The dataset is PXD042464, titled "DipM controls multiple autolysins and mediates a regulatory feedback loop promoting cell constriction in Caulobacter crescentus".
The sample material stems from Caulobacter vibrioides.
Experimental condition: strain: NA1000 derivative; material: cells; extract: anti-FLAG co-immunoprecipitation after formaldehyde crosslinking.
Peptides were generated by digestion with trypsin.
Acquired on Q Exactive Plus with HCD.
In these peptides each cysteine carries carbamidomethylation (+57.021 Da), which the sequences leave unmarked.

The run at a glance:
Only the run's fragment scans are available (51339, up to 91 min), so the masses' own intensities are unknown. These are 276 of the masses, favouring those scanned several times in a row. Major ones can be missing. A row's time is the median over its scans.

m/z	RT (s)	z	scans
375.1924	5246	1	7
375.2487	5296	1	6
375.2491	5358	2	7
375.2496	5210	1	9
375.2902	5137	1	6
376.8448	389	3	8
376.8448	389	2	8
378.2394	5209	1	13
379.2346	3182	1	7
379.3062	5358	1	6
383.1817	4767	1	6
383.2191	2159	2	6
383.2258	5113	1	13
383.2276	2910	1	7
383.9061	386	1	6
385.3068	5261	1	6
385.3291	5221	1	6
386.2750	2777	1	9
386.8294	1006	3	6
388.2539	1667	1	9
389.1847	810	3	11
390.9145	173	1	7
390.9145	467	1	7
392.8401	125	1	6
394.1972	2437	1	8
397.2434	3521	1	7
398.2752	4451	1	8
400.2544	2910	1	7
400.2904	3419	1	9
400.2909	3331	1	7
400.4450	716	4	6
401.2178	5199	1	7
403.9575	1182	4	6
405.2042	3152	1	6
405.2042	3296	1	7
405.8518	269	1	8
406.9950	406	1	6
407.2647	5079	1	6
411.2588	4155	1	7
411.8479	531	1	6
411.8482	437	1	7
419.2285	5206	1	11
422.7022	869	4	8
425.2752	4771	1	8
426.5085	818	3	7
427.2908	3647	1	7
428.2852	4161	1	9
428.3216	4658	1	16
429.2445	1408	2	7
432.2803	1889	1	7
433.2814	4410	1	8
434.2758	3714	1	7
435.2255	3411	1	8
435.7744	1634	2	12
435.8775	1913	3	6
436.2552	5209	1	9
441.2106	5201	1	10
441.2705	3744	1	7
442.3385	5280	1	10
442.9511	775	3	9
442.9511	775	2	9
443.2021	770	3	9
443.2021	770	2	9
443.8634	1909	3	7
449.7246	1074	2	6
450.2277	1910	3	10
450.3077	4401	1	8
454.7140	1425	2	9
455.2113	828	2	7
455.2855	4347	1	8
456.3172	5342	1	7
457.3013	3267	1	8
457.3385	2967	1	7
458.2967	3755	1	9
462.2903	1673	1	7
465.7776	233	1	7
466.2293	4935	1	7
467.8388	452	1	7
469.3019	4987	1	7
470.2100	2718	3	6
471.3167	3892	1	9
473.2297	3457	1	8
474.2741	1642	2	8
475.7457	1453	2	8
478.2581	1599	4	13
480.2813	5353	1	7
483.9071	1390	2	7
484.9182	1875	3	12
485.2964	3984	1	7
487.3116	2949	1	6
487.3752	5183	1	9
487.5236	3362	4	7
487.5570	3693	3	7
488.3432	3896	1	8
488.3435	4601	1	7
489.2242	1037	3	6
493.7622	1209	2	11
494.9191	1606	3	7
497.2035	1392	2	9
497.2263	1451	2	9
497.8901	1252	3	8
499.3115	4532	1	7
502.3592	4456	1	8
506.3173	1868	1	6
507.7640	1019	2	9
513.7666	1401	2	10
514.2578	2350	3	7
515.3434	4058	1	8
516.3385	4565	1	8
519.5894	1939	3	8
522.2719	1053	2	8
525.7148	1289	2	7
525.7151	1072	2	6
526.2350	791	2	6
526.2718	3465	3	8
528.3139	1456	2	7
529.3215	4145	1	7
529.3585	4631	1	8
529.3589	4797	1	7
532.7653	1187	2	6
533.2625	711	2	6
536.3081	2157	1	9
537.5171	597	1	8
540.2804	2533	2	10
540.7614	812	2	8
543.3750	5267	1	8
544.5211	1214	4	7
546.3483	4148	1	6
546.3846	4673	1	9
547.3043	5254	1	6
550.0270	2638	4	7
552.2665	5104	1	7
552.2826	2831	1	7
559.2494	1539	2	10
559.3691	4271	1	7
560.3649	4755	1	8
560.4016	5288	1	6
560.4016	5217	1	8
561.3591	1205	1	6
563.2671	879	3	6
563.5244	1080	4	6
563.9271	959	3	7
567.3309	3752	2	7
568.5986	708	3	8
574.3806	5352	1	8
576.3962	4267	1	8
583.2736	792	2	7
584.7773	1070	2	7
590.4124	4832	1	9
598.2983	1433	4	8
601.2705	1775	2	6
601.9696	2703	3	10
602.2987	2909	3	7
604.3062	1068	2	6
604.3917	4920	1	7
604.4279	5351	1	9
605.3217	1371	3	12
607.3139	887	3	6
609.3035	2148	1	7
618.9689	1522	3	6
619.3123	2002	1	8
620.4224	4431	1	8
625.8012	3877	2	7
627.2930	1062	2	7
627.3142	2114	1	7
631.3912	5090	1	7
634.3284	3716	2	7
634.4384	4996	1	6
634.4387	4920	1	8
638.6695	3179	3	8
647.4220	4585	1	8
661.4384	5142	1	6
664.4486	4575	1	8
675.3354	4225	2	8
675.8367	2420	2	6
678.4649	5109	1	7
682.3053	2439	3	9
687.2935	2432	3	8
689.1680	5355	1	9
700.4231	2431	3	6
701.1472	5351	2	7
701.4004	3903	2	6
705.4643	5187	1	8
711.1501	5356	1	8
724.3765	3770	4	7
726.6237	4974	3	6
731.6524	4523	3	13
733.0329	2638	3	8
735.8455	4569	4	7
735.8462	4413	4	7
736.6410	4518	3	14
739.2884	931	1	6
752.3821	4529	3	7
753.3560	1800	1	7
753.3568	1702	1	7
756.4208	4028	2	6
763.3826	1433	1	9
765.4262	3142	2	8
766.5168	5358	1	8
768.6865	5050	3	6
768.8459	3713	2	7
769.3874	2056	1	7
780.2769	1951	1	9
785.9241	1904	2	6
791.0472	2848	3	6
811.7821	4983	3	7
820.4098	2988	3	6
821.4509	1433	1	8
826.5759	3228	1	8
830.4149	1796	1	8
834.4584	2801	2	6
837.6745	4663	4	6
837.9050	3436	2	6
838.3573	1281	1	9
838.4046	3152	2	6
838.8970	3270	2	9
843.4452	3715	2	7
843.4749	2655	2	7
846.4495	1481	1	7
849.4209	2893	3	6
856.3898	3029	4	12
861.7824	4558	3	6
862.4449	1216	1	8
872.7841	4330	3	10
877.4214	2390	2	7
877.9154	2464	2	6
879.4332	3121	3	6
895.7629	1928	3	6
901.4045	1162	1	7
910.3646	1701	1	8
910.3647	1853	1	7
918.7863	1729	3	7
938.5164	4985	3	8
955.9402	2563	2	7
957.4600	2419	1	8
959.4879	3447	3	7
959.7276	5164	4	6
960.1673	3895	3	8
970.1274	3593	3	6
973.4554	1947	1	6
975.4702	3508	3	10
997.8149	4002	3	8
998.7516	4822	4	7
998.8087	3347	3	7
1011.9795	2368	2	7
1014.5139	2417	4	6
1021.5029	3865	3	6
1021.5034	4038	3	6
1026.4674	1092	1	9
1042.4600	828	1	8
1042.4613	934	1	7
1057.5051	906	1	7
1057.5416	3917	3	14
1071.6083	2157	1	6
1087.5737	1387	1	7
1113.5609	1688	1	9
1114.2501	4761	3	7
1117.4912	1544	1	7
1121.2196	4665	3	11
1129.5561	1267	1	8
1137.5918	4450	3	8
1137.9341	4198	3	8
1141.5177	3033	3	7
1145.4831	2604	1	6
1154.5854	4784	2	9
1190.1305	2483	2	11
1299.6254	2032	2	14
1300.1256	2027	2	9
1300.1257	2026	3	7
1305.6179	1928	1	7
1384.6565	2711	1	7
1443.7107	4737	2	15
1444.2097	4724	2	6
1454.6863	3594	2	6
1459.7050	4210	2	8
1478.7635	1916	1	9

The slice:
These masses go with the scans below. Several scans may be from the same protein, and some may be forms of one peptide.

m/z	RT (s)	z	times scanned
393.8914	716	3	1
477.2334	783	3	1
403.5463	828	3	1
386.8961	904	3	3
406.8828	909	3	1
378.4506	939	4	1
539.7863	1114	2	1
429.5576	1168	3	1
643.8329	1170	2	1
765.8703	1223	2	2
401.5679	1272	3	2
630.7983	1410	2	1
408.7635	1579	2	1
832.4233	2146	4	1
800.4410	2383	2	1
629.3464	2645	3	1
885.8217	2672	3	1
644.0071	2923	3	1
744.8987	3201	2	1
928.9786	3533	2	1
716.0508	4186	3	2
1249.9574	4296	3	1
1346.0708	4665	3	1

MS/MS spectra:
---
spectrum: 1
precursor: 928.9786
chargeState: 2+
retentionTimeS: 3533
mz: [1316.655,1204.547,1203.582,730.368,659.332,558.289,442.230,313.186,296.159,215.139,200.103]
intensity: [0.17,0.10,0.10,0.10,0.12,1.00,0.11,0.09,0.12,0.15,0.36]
Candidate peptides: {"EIAQVLNDMLATPGAEGK": "90%"}
Labelled peaks:
mz,ion
558.29,y6
659.33,y7
730.37,y8
1203.58,y12
1316.66,y13
442.23,b4
296.16,b3-H2O
215.14,a2
200.10,int. AQ
313.19,int. IAQ

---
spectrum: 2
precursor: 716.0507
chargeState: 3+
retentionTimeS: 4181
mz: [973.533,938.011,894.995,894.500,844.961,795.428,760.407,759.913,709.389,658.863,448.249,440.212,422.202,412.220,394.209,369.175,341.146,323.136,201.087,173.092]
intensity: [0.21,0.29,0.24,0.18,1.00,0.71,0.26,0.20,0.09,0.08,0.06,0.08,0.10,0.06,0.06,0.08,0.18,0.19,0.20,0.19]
Candidate peptides: {"EAASVVATTLEEIRVEVSSR": "90%"}
Labelled peaks:
mz,ion
448.25,y4
658.86,y11++
709.39,y12++
759.91,y13++
795.43,y14++
844.96,y15++
894.50,y16++
938.01,y17++
973.53,y18++
201.09,b2
341.15,b4-H2O
440.21,b5-H2O
173.09,a2
895.00,y16++ 13C

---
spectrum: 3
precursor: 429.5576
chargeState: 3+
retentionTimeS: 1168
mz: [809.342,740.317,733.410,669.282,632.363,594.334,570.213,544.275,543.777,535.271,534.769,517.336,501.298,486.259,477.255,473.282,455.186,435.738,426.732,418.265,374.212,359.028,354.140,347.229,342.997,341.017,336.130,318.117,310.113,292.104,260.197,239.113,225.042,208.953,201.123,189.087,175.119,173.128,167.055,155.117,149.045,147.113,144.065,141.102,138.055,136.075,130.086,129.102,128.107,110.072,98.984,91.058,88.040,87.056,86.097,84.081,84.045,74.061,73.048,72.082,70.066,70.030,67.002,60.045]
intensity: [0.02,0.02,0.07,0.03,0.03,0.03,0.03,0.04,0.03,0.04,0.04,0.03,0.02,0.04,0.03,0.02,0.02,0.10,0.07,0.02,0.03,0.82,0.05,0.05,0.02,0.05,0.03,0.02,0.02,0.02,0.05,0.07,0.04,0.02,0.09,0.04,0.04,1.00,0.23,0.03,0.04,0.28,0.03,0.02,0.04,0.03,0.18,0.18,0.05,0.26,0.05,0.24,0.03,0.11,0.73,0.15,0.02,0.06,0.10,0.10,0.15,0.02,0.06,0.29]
Candidate peptides: {"SLDTHTDVASIK": "99%"}
Labelled peaks:
mz,ion
147.11,y1
74.06,y1++
260.20,y2
347.23,y3
418.27,y4
517.34,y5
632.36,y6
733.41,y7
435.74,y8++
486.26,y9++
543.78,y10++
201.12,b2
129.10,y1-H2O
130.09,y1-NH3
426.73,y8-H2O++
477.26,y9-H2O++
534.77,y10-H2O++
60.05,a1
173.13,a2
239.11,int. TH
336.13,int. DTH-H2O
354.14,int. DTH
455.19,int. DTHT
72.08,imm(V)
84.08,imm(K-NH3)
86.10,imm(L/I)
88.04,imm(D)
110.07,imm(H)
535.27,y10-H2O++ 13C
544.28,y10++ 13C

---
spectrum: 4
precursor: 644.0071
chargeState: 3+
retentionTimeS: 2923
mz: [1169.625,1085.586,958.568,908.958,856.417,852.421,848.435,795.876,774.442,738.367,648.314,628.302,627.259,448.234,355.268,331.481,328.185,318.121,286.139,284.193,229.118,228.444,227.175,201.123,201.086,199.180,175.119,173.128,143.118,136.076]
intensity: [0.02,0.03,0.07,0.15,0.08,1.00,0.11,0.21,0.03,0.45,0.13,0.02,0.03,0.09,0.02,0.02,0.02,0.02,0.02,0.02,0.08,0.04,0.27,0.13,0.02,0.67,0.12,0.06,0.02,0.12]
Candidate peptides: {"IILDGLRGEDSIAELCR": "99%"}
Labelled peaks:
mz,ion
175.12,y1
448.23,y3
648.31,y5
848.44,y7
738.37,y13++
795.88,y14++
852.42,y15++
908.96,y16++
227.18,b2
1169.63,b11
318.12,y2-NH3
199.18,a2
173.13,int. SI-CO
201.09,int. AE
201.12,int. SI
229.12,int. LD
286.14,int. LDG

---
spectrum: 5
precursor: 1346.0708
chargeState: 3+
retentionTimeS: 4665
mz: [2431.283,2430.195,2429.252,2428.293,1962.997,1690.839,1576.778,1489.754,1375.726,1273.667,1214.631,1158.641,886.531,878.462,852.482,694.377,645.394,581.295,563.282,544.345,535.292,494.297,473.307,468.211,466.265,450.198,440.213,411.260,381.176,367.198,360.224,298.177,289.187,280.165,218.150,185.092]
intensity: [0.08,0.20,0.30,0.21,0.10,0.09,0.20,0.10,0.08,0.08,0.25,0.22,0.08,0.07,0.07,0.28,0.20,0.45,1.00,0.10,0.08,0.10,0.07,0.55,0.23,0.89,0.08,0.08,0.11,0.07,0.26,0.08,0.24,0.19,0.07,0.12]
Candidate peptides: unknown

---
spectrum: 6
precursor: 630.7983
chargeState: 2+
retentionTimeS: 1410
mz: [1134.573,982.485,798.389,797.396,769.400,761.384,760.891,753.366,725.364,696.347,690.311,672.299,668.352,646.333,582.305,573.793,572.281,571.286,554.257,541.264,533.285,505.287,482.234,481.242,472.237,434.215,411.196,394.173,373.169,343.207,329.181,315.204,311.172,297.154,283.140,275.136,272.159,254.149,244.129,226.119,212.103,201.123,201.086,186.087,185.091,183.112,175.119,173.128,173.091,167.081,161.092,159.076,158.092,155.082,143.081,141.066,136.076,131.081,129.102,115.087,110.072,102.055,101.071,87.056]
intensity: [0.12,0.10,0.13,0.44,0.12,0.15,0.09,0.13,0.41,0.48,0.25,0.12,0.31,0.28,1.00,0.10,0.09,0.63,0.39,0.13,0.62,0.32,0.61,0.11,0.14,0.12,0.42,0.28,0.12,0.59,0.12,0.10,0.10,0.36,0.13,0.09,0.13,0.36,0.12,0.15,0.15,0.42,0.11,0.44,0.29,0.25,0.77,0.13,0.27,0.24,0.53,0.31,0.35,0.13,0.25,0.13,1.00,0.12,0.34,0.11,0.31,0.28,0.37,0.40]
Candidate peptides: {"VTAAESMPGAANAA": "90%"}
Labelled peaks:
mz,ion
161.09,y2
275.14,y3
571.29,y7
201.12,b2
272.16,b3
472.24,b5
690.31,b7
143.08,y2-H2O
554.26,y7-NH3
183.11,b2-H2O
254.15,b3-H2O
541.26,b6-H2O
672.30,b7-H2O
173.13,a2
87.06,imm(N)
102.06,imm(E)

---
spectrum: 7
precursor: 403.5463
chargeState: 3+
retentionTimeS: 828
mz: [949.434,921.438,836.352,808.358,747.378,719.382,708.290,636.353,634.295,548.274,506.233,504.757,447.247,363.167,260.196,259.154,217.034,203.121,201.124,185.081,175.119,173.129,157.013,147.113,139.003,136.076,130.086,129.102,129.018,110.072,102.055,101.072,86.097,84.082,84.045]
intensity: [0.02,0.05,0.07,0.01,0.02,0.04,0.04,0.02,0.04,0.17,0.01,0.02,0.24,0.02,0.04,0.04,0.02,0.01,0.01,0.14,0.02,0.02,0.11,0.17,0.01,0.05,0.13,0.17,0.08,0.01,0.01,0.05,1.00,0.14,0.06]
Candidate peptides: {"ISDYRGEQLK": "99%"}
Labelled peaks:
mz,ion
147.11,y1
260.20,y2
259.15,y4++
447.25,y7++
504.76,y8++
548.27,y9++
201.12,b2
949.43,b8
129.10,y1-H2O
130.09,y1-NH3
173.13,a2
921.44,a8
506.23,int. YRGE
84.05,imm(E-H2O)
84.08,imm(K-NH3)
86.10,imm(L/I)
101.07,imm(Q)
102.06,imm(E)
136.08,imm(Y)

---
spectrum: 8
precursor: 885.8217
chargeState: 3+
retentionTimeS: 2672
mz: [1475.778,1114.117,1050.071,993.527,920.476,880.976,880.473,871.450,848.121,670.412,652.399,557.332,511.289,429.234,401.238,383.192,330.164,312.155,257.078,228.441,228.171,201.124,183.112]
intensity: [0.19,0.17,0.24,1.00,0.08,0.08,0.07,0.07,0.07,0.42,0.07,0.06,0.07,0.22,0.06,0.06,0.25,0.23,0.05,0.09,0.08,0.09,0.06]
Candidate peptides: {"ISEVKLPEGVKPAMDRDFVIANVK": "90%"}
Labelled peaks:
mz,ion
1475.78,y13
880.47,y16++
993.53,y18++
1050.07,y19++
1114.12,y20++
201.12,b2
330.16,b3
429.23,b4
557.33,b5
670.41,b6
228.17,y2-H2O
183.11,b2-H2O
312.16,b3-H2O
652.40,b6-H2O
401.24,a4
383.19,int. PEGV
511.29,int. PEGVK
880.98,y16++ 13C

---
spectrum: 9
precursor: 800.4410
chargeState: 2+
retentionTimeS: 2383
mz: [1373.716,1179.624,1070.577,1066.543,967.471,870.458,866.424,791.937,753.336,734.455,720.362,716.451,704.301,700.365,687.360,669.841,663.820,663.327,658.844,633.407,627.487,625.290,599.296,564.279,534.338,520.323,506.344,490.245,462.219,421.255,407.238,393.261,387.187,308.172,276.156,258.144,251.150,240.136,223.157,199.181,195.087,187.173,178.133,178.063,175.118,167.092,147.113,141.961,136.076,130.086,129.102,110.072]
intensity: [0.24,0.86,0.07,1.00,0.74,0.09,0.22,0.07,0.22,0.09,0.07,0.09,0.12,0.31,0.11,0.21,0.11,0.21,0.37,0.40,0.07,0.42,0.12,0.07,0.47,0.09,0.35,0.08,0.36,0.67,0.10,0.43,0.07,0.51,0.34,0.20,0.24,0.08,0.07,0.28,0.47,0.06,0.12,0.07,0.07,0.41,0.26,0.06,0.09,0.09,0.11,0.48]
Candidate peptides: {"LLGHLVTLQYGEEK": "99%"}
Labelled peaks:
mz,ion
147.11,y1
276.16,y2
462.22,y4
625.29,y5
753.34,y6
866.42,y7
967.47,y8
1066.54,y9
1179.62,y10
658.84,y11++
1373.72,y12
687.36,y12++
421.26,b4
534.34,b5
633.41,b6
734.46,b7
129.10,y1-H2O
130.09,y1-NH3
258.14,y2-H2O
387.19,y3-H2O
716.45,b7-H2O
199.18,a2
393.26,a4
506.34,a5
791.94,precursor-NH3++
167.09,int. GH-CO
195.09,int. GH
223.16,int. HL-CO
251.15,int. HL
308.17,int. LGH
407.24,int. GHLV
110.07,imm(H)
136.08,imm(Y)

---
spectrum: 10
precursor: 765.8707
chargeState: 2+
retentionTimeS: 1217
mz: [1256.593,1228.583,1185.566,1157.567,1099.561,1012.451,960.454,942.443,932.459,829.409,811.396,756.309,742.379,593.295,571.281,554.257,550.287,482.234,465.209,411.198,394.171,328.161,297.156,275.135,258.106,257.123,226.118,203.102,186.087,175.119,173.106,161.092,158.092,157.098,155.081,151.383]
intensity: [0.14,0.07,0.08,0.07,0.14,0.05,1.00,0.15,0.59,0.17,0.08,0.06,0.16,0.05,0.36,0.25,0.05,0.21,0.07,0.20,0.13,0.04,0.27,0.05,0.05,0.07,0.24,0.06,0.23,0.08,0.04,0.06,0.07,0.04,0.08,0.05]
Against scan 6, this peptide measures about 270.14 Da heavier. Recurring here: scan 6's y2, y3 and y7. Moved by the same mass: scan 6's b5 to 742.38 (b7 here), b7 to 960.45 (b9 here).
Candidate peptides: {"NRVTAAESMPGAANAA": "90%"}
Labelled peaks:
mz,ion
161.09,y2
275.14,y3
571.28,y7
742.38,b7
829.41,b8
960.45,b9
1185.57,b12
593.30,b12++
1256.59,b13
257.12,y3-H2O
258.11,y3-NH3
328.16,y4-H2O
554.26,y7-NH3
811.40,b8-H2O
942.44,b9-H2O
932.46,a9
1157.57,a12
155.08,int. PG
158.09,int. AN-CO
186.09,int. AN
226.12,int. PGA
297.16,int. PGAA
411.20,int. PGAAN
482.23,int. PGAANA

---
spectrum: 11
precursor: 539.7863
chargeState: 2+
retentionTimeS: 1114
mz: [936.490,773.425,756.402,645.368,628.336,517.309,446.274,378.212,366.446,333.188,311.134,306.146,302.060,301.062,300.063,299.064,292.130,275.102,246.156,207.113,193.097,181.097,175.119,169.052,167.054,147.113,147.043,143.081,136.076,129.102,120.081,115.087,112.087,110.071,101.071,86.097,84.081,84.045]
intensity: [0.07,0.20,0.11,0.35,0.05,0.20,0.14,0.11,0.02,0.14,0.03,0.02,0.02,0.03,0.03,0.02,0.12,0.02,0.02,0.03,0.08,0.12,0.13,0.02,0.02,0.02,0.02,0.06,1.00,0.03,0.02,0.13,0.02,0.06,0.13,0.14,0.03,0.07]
Candidate peptides: {"AAYQQALSAR": "99%"}
Labelled peaks:
mz,ion
175.12,y1
246.16,y2
333.19,y3
446.27,y4
517.31,y5
645.37,y6
773.43,y7
936.49,y8
143.08,b2
306.15,b3
628.34,y6-NH3
756.40,y7-NH3
378.21,y7-H2O++
115.09,a2
292.13,int. YQ
84.05,imm(Q-NH3)
86.10,imm(L/I)
101.07,imm(Q)
112.09,imm(R-NH3)
136.08,imm(Y)

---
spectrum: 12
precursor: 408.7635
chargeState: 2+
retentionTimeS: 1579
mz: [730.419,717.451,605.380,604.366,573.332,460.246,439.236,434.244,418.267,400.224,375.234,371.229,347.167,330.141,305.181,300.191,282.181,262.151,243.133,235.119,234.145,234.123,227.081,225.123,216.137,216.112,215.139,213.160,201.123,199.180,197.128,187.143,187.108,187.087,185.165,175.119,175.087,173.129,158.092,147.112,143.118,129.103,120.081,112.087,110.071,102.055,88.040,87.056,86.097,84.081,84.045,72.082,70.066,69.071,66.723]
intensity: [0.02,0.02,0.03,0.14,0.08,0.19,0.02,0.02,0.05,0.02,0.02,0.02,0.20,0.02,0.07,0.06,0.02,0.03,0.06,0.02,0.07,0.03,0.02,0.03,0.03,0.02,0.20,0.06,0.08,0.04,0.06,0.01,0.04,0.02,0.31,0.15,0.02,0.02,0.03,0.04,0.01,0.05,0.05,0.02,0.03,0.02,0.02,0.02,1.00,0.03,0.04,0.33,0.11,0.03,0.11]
Candidate peptides: {"VISVLASK": "99%"}
Labelled peaks:
mz,ion
147.11,y1
234.15,y2
305.18,y3
418.27,y4
604.37,y6
717.45,y7
213.16,b2
300.19,b3
129.10,y1-H2O
216.14,y2-H2O
201.12,y4-NH3++
282.18,b3-H2O
185.17,a2
187.11,int. SV
371.23,int. SVLA
72.08,imm(V)
84.08,imm(K-NH3)
86.10,imm(L/I)

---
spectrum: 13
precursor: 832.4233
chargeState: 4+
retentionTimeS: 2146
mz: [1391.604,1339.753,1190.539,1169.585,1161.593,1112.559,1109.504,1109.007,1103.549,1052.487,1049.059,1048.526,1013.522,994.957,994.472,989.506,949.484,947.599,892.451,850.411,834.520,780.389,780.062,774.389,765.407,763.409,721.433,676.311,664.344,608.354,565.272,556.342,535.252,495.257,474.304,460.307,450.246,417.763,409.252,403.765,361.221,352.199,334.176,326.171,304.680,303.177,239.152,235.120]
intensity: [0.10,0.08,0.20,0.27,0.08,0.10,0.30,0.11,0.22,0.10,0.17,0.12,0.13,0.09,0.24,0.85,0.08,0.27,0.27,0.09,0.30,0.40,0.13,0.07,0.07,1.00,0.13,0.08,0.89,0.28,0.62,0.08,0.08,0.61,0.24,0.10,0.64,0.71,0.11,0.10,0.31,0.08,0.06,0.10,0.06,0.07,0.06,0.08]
Candidate peptides: {"KQLTHLLIYNN(deam)GEHPHQAQNPEVVDFAGR": "90%", "KQLTHLLIYN(deam)NGEHPHQAQNPEVVDFAGR": "10%"}
Labelled peaks (first sequence):
mz,ion
303.18,y3
450.25,y4
565.27,y5
664.34,y6
763.41,y7
892.45,y8
989.51,y9
495.26,y9++
1103.55,y10
994.47,y18++
1109.01,y20++
1190.54,y21++
608.35,b5
304.68,b5++
721.43,b6
361.22,b6++
834.52,b7
417.76,b7++
947.60,b8
474.30,b8++
1048.53,b18++
1112.56,b19++
1169.59,b20++
780.06,b20+++
239.15,b2-H2O
409.25,b7-NH3++
235.12,int. HP
326.17,int. PEV
352.20,int. LTH
676.31,int. PHQAQN
1109.50,y20++ 13C

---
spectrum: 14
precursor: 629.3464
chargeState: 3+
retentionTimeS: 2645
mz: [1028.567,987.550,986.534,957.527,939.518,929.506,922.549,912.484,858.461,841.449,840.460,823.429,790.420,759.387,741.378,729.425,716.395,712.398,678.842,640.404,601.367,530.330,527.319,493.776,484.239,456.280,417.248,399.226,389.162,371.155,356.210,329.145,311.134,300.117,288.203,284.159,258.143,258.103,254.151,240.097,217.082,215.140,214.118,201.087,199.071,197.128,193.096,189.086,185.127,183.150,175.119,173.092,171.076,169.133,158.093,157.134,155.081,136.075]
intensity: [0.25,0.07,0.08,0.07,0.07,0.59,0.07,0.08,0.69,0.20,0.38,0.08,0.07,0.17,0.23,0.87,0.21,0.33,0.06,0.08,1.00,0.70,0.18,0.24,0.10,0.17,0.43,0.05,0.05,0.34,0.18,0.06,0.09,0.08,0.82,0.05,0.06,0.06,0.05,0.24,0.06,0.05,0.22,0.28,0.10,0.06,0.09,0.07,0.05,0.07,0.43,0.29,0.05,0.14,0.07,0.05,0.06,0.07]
Candidate peptides: {"ESTALKEVVAEQALEIR": "99%"}
Labelled peaks:
mz,ion
175.12,y1
288.20,y2
417.25,y3
530.33,y4
601.37,y5
729.43,y6
929.51,y8
217.08,b2
759.39,b7
858.46,b8
957.53,b9
1028.57,b10
158.09,y1-NH3
712.40,y6-NH3
356.21,y6-H2O++
841.45,y7-NH3
912.48,y8-NH3
199.07,b2-H2O
300.12,b3-H2O
371.16,b4-H2O
484.24,b5-H2O
741.38,b7-H2O
939.52,b9-H2O
189.09,a2
155.08,int. TA-H2O
157.13,int. AL-CO
173.09,int. TA
185.13,int. AL
201.09,int. AE
258.14,int. KE
311.13,int. AEQ-H2O
329.15,int. AEQ
399.23,int. EVVA
456.28,int. KEVV

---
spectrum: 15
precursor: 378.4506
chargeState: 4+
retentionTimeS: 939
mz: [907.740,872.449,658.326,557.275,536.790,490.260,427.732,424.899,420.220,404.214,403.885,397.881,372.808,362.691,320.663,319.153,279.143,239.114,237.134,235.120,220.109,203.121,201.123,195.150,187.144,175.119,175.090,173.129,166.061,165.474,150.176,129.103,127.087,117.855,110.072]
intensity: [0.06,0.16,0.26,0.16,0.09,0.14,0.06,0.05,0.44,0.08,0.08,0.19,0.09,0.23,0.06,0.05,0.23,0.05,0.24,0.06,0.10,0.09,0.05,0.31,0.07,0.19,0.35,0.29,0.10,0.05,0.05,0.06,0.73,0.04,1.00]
Candidate peptides: {"AMVHTVTLTHSSAR": "99%"}
Labelled peaks:
mz,ion
175.12,y1
420.22,y4
557.28,y5
279.14,y5++
658.33,y6
872.45,y8
536.79,y10++
403.89,y11+++
220.11,b4++
320.66,y6-H2O++
427.73,y8-H2O++
175.09,a2
173.13,int. TV-CO
201.12,int. TV
237.13,int. VH
239.11,int. HT
110.07,imm(H)

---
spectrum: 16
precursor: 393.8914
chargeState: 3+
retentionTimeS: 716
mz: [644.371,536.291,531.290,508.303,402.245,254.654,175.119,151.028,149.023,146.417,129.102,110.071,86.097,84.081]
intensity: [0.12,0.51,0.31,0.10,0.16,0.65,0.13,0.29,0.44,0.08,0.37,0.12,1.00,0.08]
Candidate peptides: {"LREHLEQVR": "99%"}
Labelled peaks:
mz,ion
175.12,y1
402.25,y3
531.29,y4
644.37,y5
536.29,b4
86.10,imm(L/I)
110.07,imm(H)

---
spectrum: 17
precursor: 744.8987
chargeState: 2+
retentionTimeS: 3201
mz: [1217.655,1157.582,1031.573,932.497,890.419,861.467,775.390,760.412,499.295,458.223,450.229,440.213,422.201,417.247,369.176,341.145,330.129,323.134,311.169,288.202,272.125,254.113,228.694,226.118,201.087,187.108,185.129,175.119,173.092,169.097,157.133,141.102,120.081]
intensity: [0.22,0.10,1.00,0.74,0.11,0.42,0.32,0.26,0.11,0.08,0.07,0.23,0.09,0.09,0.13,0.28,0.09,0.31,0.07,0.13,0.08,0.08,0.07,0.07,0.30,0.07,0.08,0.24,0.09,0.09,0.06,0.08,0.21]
Candidate peptides: {"EAASVVATTLEEIR": "99%"}
Labelled peaks:
mz,ion
175.12,y1
288.20,y2
417.25,y3
760.41,y6
861.47,y7
932.50,y8
1031.57,y9
1217.66,y11
201.09,b2
272.13,b3
458.22,b5
254.11,b3-H2O
341.15,b4-H2O
440.21,b5-H2O
173.09,a2
169.10,int. SV-H2O
187.11,int. SV

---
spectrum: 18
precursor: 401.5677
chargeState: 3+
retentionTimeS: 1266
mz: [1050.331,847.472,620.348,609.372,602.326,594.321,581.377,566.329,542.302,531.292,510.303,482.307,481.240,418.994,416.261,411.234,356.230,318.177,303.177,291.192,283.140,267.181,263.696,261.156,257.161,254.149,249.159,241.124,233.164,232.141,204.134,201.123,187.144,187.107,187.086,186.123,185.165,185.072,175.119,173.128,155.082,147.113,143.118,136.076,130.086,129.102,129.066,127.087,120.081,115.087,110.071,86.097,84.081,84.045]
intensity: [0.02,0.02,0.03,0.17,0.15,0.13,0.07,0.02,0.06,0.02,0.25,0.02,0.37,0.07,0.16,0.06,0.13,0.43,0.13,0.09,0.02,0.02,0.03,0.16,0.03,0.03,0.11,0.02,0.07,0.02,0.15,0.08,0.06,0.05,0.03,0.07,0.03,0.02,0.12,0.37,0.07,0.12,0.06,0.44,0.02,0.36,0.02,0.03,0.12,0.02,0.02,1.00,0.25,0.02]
Candidate peptides: {"AGKVPGVLYGGGK": "99%"}
Labelled peaks:
mz,ion
147.11,y1
204.13,y2
261.16,y3
318.18,y4
481.24,y5
241.12,y5++
594.32,y6
847.47,y9
566.33,y12++
129.07,b2
257.16,b3
356.23,b4
510.30,b6
609.37,b7
129.10,y1-H2O
130.09,y1-NH3
186.12,y2-H2O
187.11,y2-NH3
120.08,b3-H2O++
482.31,a6
581.38,a7
127.09,int. PG-CO
155.08,int. PG
254.15,int. VPG
84.08,imm(K-NH3)
86.10,imm(L/I)
136.08,imm(Y)

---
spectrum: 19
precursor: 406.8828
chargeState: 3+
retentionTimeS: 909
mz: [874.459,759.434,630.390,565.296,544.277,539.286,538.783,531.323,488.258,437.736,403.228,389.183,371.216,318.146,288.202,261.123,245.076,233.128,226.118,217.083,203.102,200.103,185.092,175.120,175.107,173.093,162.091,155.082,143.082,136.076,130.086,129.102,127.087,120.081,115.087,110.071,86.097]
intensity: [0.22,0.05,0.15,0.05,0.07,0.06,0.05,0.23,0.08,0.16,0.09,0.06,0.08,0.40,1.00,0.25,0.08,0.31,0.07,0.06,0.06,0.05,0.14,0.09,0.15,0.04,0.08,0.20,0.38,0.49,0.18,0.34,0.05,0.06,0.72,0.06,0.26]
Candidate peptides: {"AATTDEVKDLR": "99%"}
Labelled peaks:
mz,ion
175.12,y1
288.20,y2
403.23,y3
531.32,y4
630.39,y5
759.43,y6
874.46,y7
437.74,y7++
488.26,y8++
538.78,y9++
143.08,b2
371.22,y6-H2O++
565.30,y10-H2O++
226.12,b3-H2O
115.09,a2
155.08,int. AT-H2O
173.09,int. AT
175.11,int. TT-CO
185.09,int. TT-H2O
203.10,int. TT
217.08,int. TD
245.08,int. DE
86.10,imm(L/I)
539.29,y9++ 13C

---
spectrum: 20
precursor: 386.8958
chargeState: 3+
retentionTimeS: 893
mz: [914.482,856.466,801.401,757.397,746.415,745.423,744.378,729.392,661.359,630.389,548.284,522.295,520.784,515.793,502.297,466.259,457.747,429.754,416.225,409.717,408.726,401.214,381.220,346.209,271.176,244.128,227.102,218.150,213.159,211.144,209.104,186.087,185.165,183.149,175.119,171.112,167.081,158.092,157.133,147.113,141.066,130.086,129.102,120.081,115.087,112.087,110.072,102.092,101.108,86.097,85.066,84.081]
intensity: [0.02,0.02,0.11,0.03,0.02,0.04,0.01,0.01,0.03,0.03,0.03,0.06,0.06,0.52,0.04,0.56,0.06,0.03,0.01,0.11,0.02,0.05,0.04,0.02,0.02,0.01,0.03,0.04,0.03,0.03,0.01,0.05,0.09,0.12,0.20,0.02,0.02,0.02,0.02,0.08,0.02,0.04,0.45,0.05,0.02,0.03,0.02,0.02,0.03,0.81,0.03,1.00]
Candidate peptides: {"KVLGGRFPER": "99%"}
Labelled peaks:
mz,ion
175.12,y1
401.21,y3
548.28,y4
409.72,y7++
466.26,y8++
515.79,y9++
158.09,y1-NH3
744.38,y6-NH3
801.40,y7-NH3
914.48,y8-NH3
457.75,y8-NH3++
211.14,b2-NH3
101.11,a1
381.22,precursor-NH3+++
185.17,int. VL-CO
213.16,int. VL
227.10,int. PE
84.08,imm(K-NH3)
86.10,imm(L/I)
112.09,imm(R-NH3)
120.08,imm(F)
Probable second peptide in the scan: IGGAIDKGVGAAK, 3+, precursor 386.23. Ions: y1 147.11, b2 171.11, y2 218.15, y4 346.21, y6 502.30, y7 630.39, y8 745.42

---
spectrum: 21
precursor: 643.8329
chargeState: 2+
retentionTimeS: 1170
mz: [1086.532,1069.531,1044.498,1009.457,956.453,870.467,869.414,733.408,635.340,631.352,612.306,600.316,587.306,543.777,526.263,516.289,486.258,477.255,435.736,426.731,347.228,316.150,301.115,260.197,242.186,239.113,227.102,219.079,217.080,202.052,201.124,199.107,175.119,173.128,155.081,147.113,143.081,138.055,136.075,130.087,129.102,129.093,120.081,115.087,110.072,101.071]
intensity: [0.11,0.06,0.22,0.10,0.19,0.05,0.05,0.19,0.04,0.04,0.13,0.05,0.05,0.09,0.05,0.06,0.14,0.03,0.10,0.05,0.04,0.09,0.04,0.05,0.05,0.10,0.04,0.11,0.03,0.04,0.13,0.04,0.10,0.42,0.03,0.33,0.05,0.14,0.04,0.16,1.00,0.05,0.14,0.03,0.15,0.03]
The same neutral mass as scan 3, in a different charge state and at about the same time. Shared peaks include scan 3's b2, y1, y2, y3, y7, y8++, y9++ and y10++.
Candidate peptides: {"SLDTHTDVASIK": "99%"}
Labelled peaks:
mz,ion
147.11,y1
260.20,y2
347.23,y3
733.41,y7
870.47,y8
435.74,y8++
486.26,y9++
1086.53,y10
543.78,y10++
600.32,y11++
201.12,b2
316.15,b3
129.10,y1-H2O
130.09,y1-NH3
242.19,y2-H2O
426.73,y8-H2O++
477.26,y9-H2O++
1009.46,b10-H2O
173.13,a2
217.08,int. DT
239.11,int. TH
110.07,imm(H)

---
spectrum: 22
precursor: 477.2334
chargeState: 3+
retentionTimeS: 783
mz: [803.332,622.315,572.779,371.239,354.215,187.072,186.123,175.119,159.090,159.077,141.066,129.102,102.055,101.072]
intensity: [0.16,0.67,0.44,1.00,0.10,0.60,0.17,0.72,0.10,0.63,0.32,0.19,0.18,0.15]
Candidate peptides: {"GEVMRDDAGQPVR": "90%"}
Labelled peaks:
mz,ion
175.12,y1
371.24,y3
186.12,y3++
572.78,y10++
622.32,y11++
187.07,b2
803.33,b7
354.22,y3-NH3
159.08,a2
101.07,imm(Q)
102.06,imm(E)

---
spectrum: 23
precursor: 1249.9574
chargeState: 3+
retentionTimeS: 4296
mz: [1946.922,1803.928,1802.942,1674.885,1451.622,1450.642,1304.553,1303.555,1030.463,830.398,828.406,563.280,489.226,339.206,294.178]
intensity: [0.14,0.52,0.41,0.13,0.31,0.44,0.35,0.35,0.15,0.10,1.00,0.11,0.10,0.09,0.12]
Candidate peptides: {"AALTVGNDTGPTHLLAAAGAPTIALFSDASDPELCGPR": "60%"}
Labelled peaks:
mz,ion
489.23,y4
828.41,y7
1030.46,y9
1303.56,y12
1450.64,y13
1674.89,b18
1802.94,b20
339.21,b4-H2O
1304.55,y12 13C

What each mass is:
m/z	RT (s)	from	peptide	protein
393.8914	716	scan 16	LREHLEQVR	dgcB
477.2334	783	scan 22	GEVMRDDAGQPVR	histidine kinase (A0A0H3CBZ2)
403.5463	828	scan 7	ISDYRGEQLK	Organic solvent resistance transport system Ttg2D protein (A0A0H3CD94)
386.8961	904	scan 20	KVLGGRFPER	rplM
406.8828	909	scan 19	AATTDEVKDLR	Transposase (A0A0H3C6B3)
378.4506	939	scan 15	AMVHTVTLTHSSAR	pulD
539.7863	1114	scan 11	AAYQQALSAR	msrA1
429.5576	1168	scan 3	SLDTHTDVASIK	dgcB
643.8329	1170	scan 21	SLDTHTDVASIK	dgcB
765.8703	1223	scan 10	NRVTAAESMPGAANAA	dgcB
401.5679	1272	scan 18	AGKVPGVLYGGGK	rplY
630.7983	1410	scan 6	VTAAESMPGAANAA	dgcB
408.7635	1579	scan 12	VISVLASK	Organic solvent resistance transport system Ttg2D protein (A0A0H3CD94)
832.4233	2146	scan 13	KQLTHLLIYNN(deam)GEHPHQAQNPEVVDFAGR (site uncertain)	rplM
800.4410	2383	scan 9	LLGHLVTLQYGEEK	rplY
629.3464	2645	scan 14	ESTALKEVVAEQALEIR	Transposase (A0A0H3C6B3)
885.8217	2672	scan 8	ISEVKLPEGVKPAMDRDFVIANVK	rplY
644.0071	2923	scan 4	IILDGLRGEDSIAELCR	Transposase (A0A0H3C6B3)
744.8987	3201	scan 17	EAASVVATTLEEIR	dgcB
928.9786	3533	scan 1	EIAQVLNDMLATPGAEGK	pulD
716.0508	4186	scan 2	EAASVVATTLEEIRVEVSSR	dgcB
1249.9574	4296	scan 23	AALTVGNDTGPTHLLAAAGAPTIALFSDASDPELCGPR (uncertain)	ADP-heptose--LPS heptosyltransferase (A0A0H3C7B3), if the peptide is right
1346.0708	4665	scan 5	no label	-

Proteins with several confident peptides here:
- Scans 1 and 15: 2 peptides of Type II secretion pathway protein D (pulD, A0A0H3C3Y1). These scans cover residues 186-217 of its 687 residues.
- Scans 2, 3, 6, 10, 16, 17 and 21: 6 peptides of diguanylate cyclase (dgcB, A0A0H3CAN8). These scans cover residues 124-135, 169-177, 270-289 and 338-353 of its 353 residues.
- Scans 4, 14 and 19: 3 peptides of Transposase (CCNA_00661, A0A0H3C6B3). These scans cover residues 55-71, 102-112 and 114-130 of its 144 residues.
- Scans 7 and 12: 2 peptides of Organic solvent resistance transport system Ttg2D protein (CCNA_03807, A0A0H3CD94). These scans cover residues 58-65 and 125-134 of its 220 residues.
- Scans 8, 9 and 18: 3 peptides of Large ribosomal subunit protein bL25 (rplY, B8GZU9). These scans cover residues 25-37, 58-71 and 160-183 of its 197 residues.
- Scans 13 and 20: 2 peptides of Large ribosomal subunit protein uL13 (rplM, A0A0H3C7X8). These scans cover residues 93-102 and 121-149 of its 157 residues.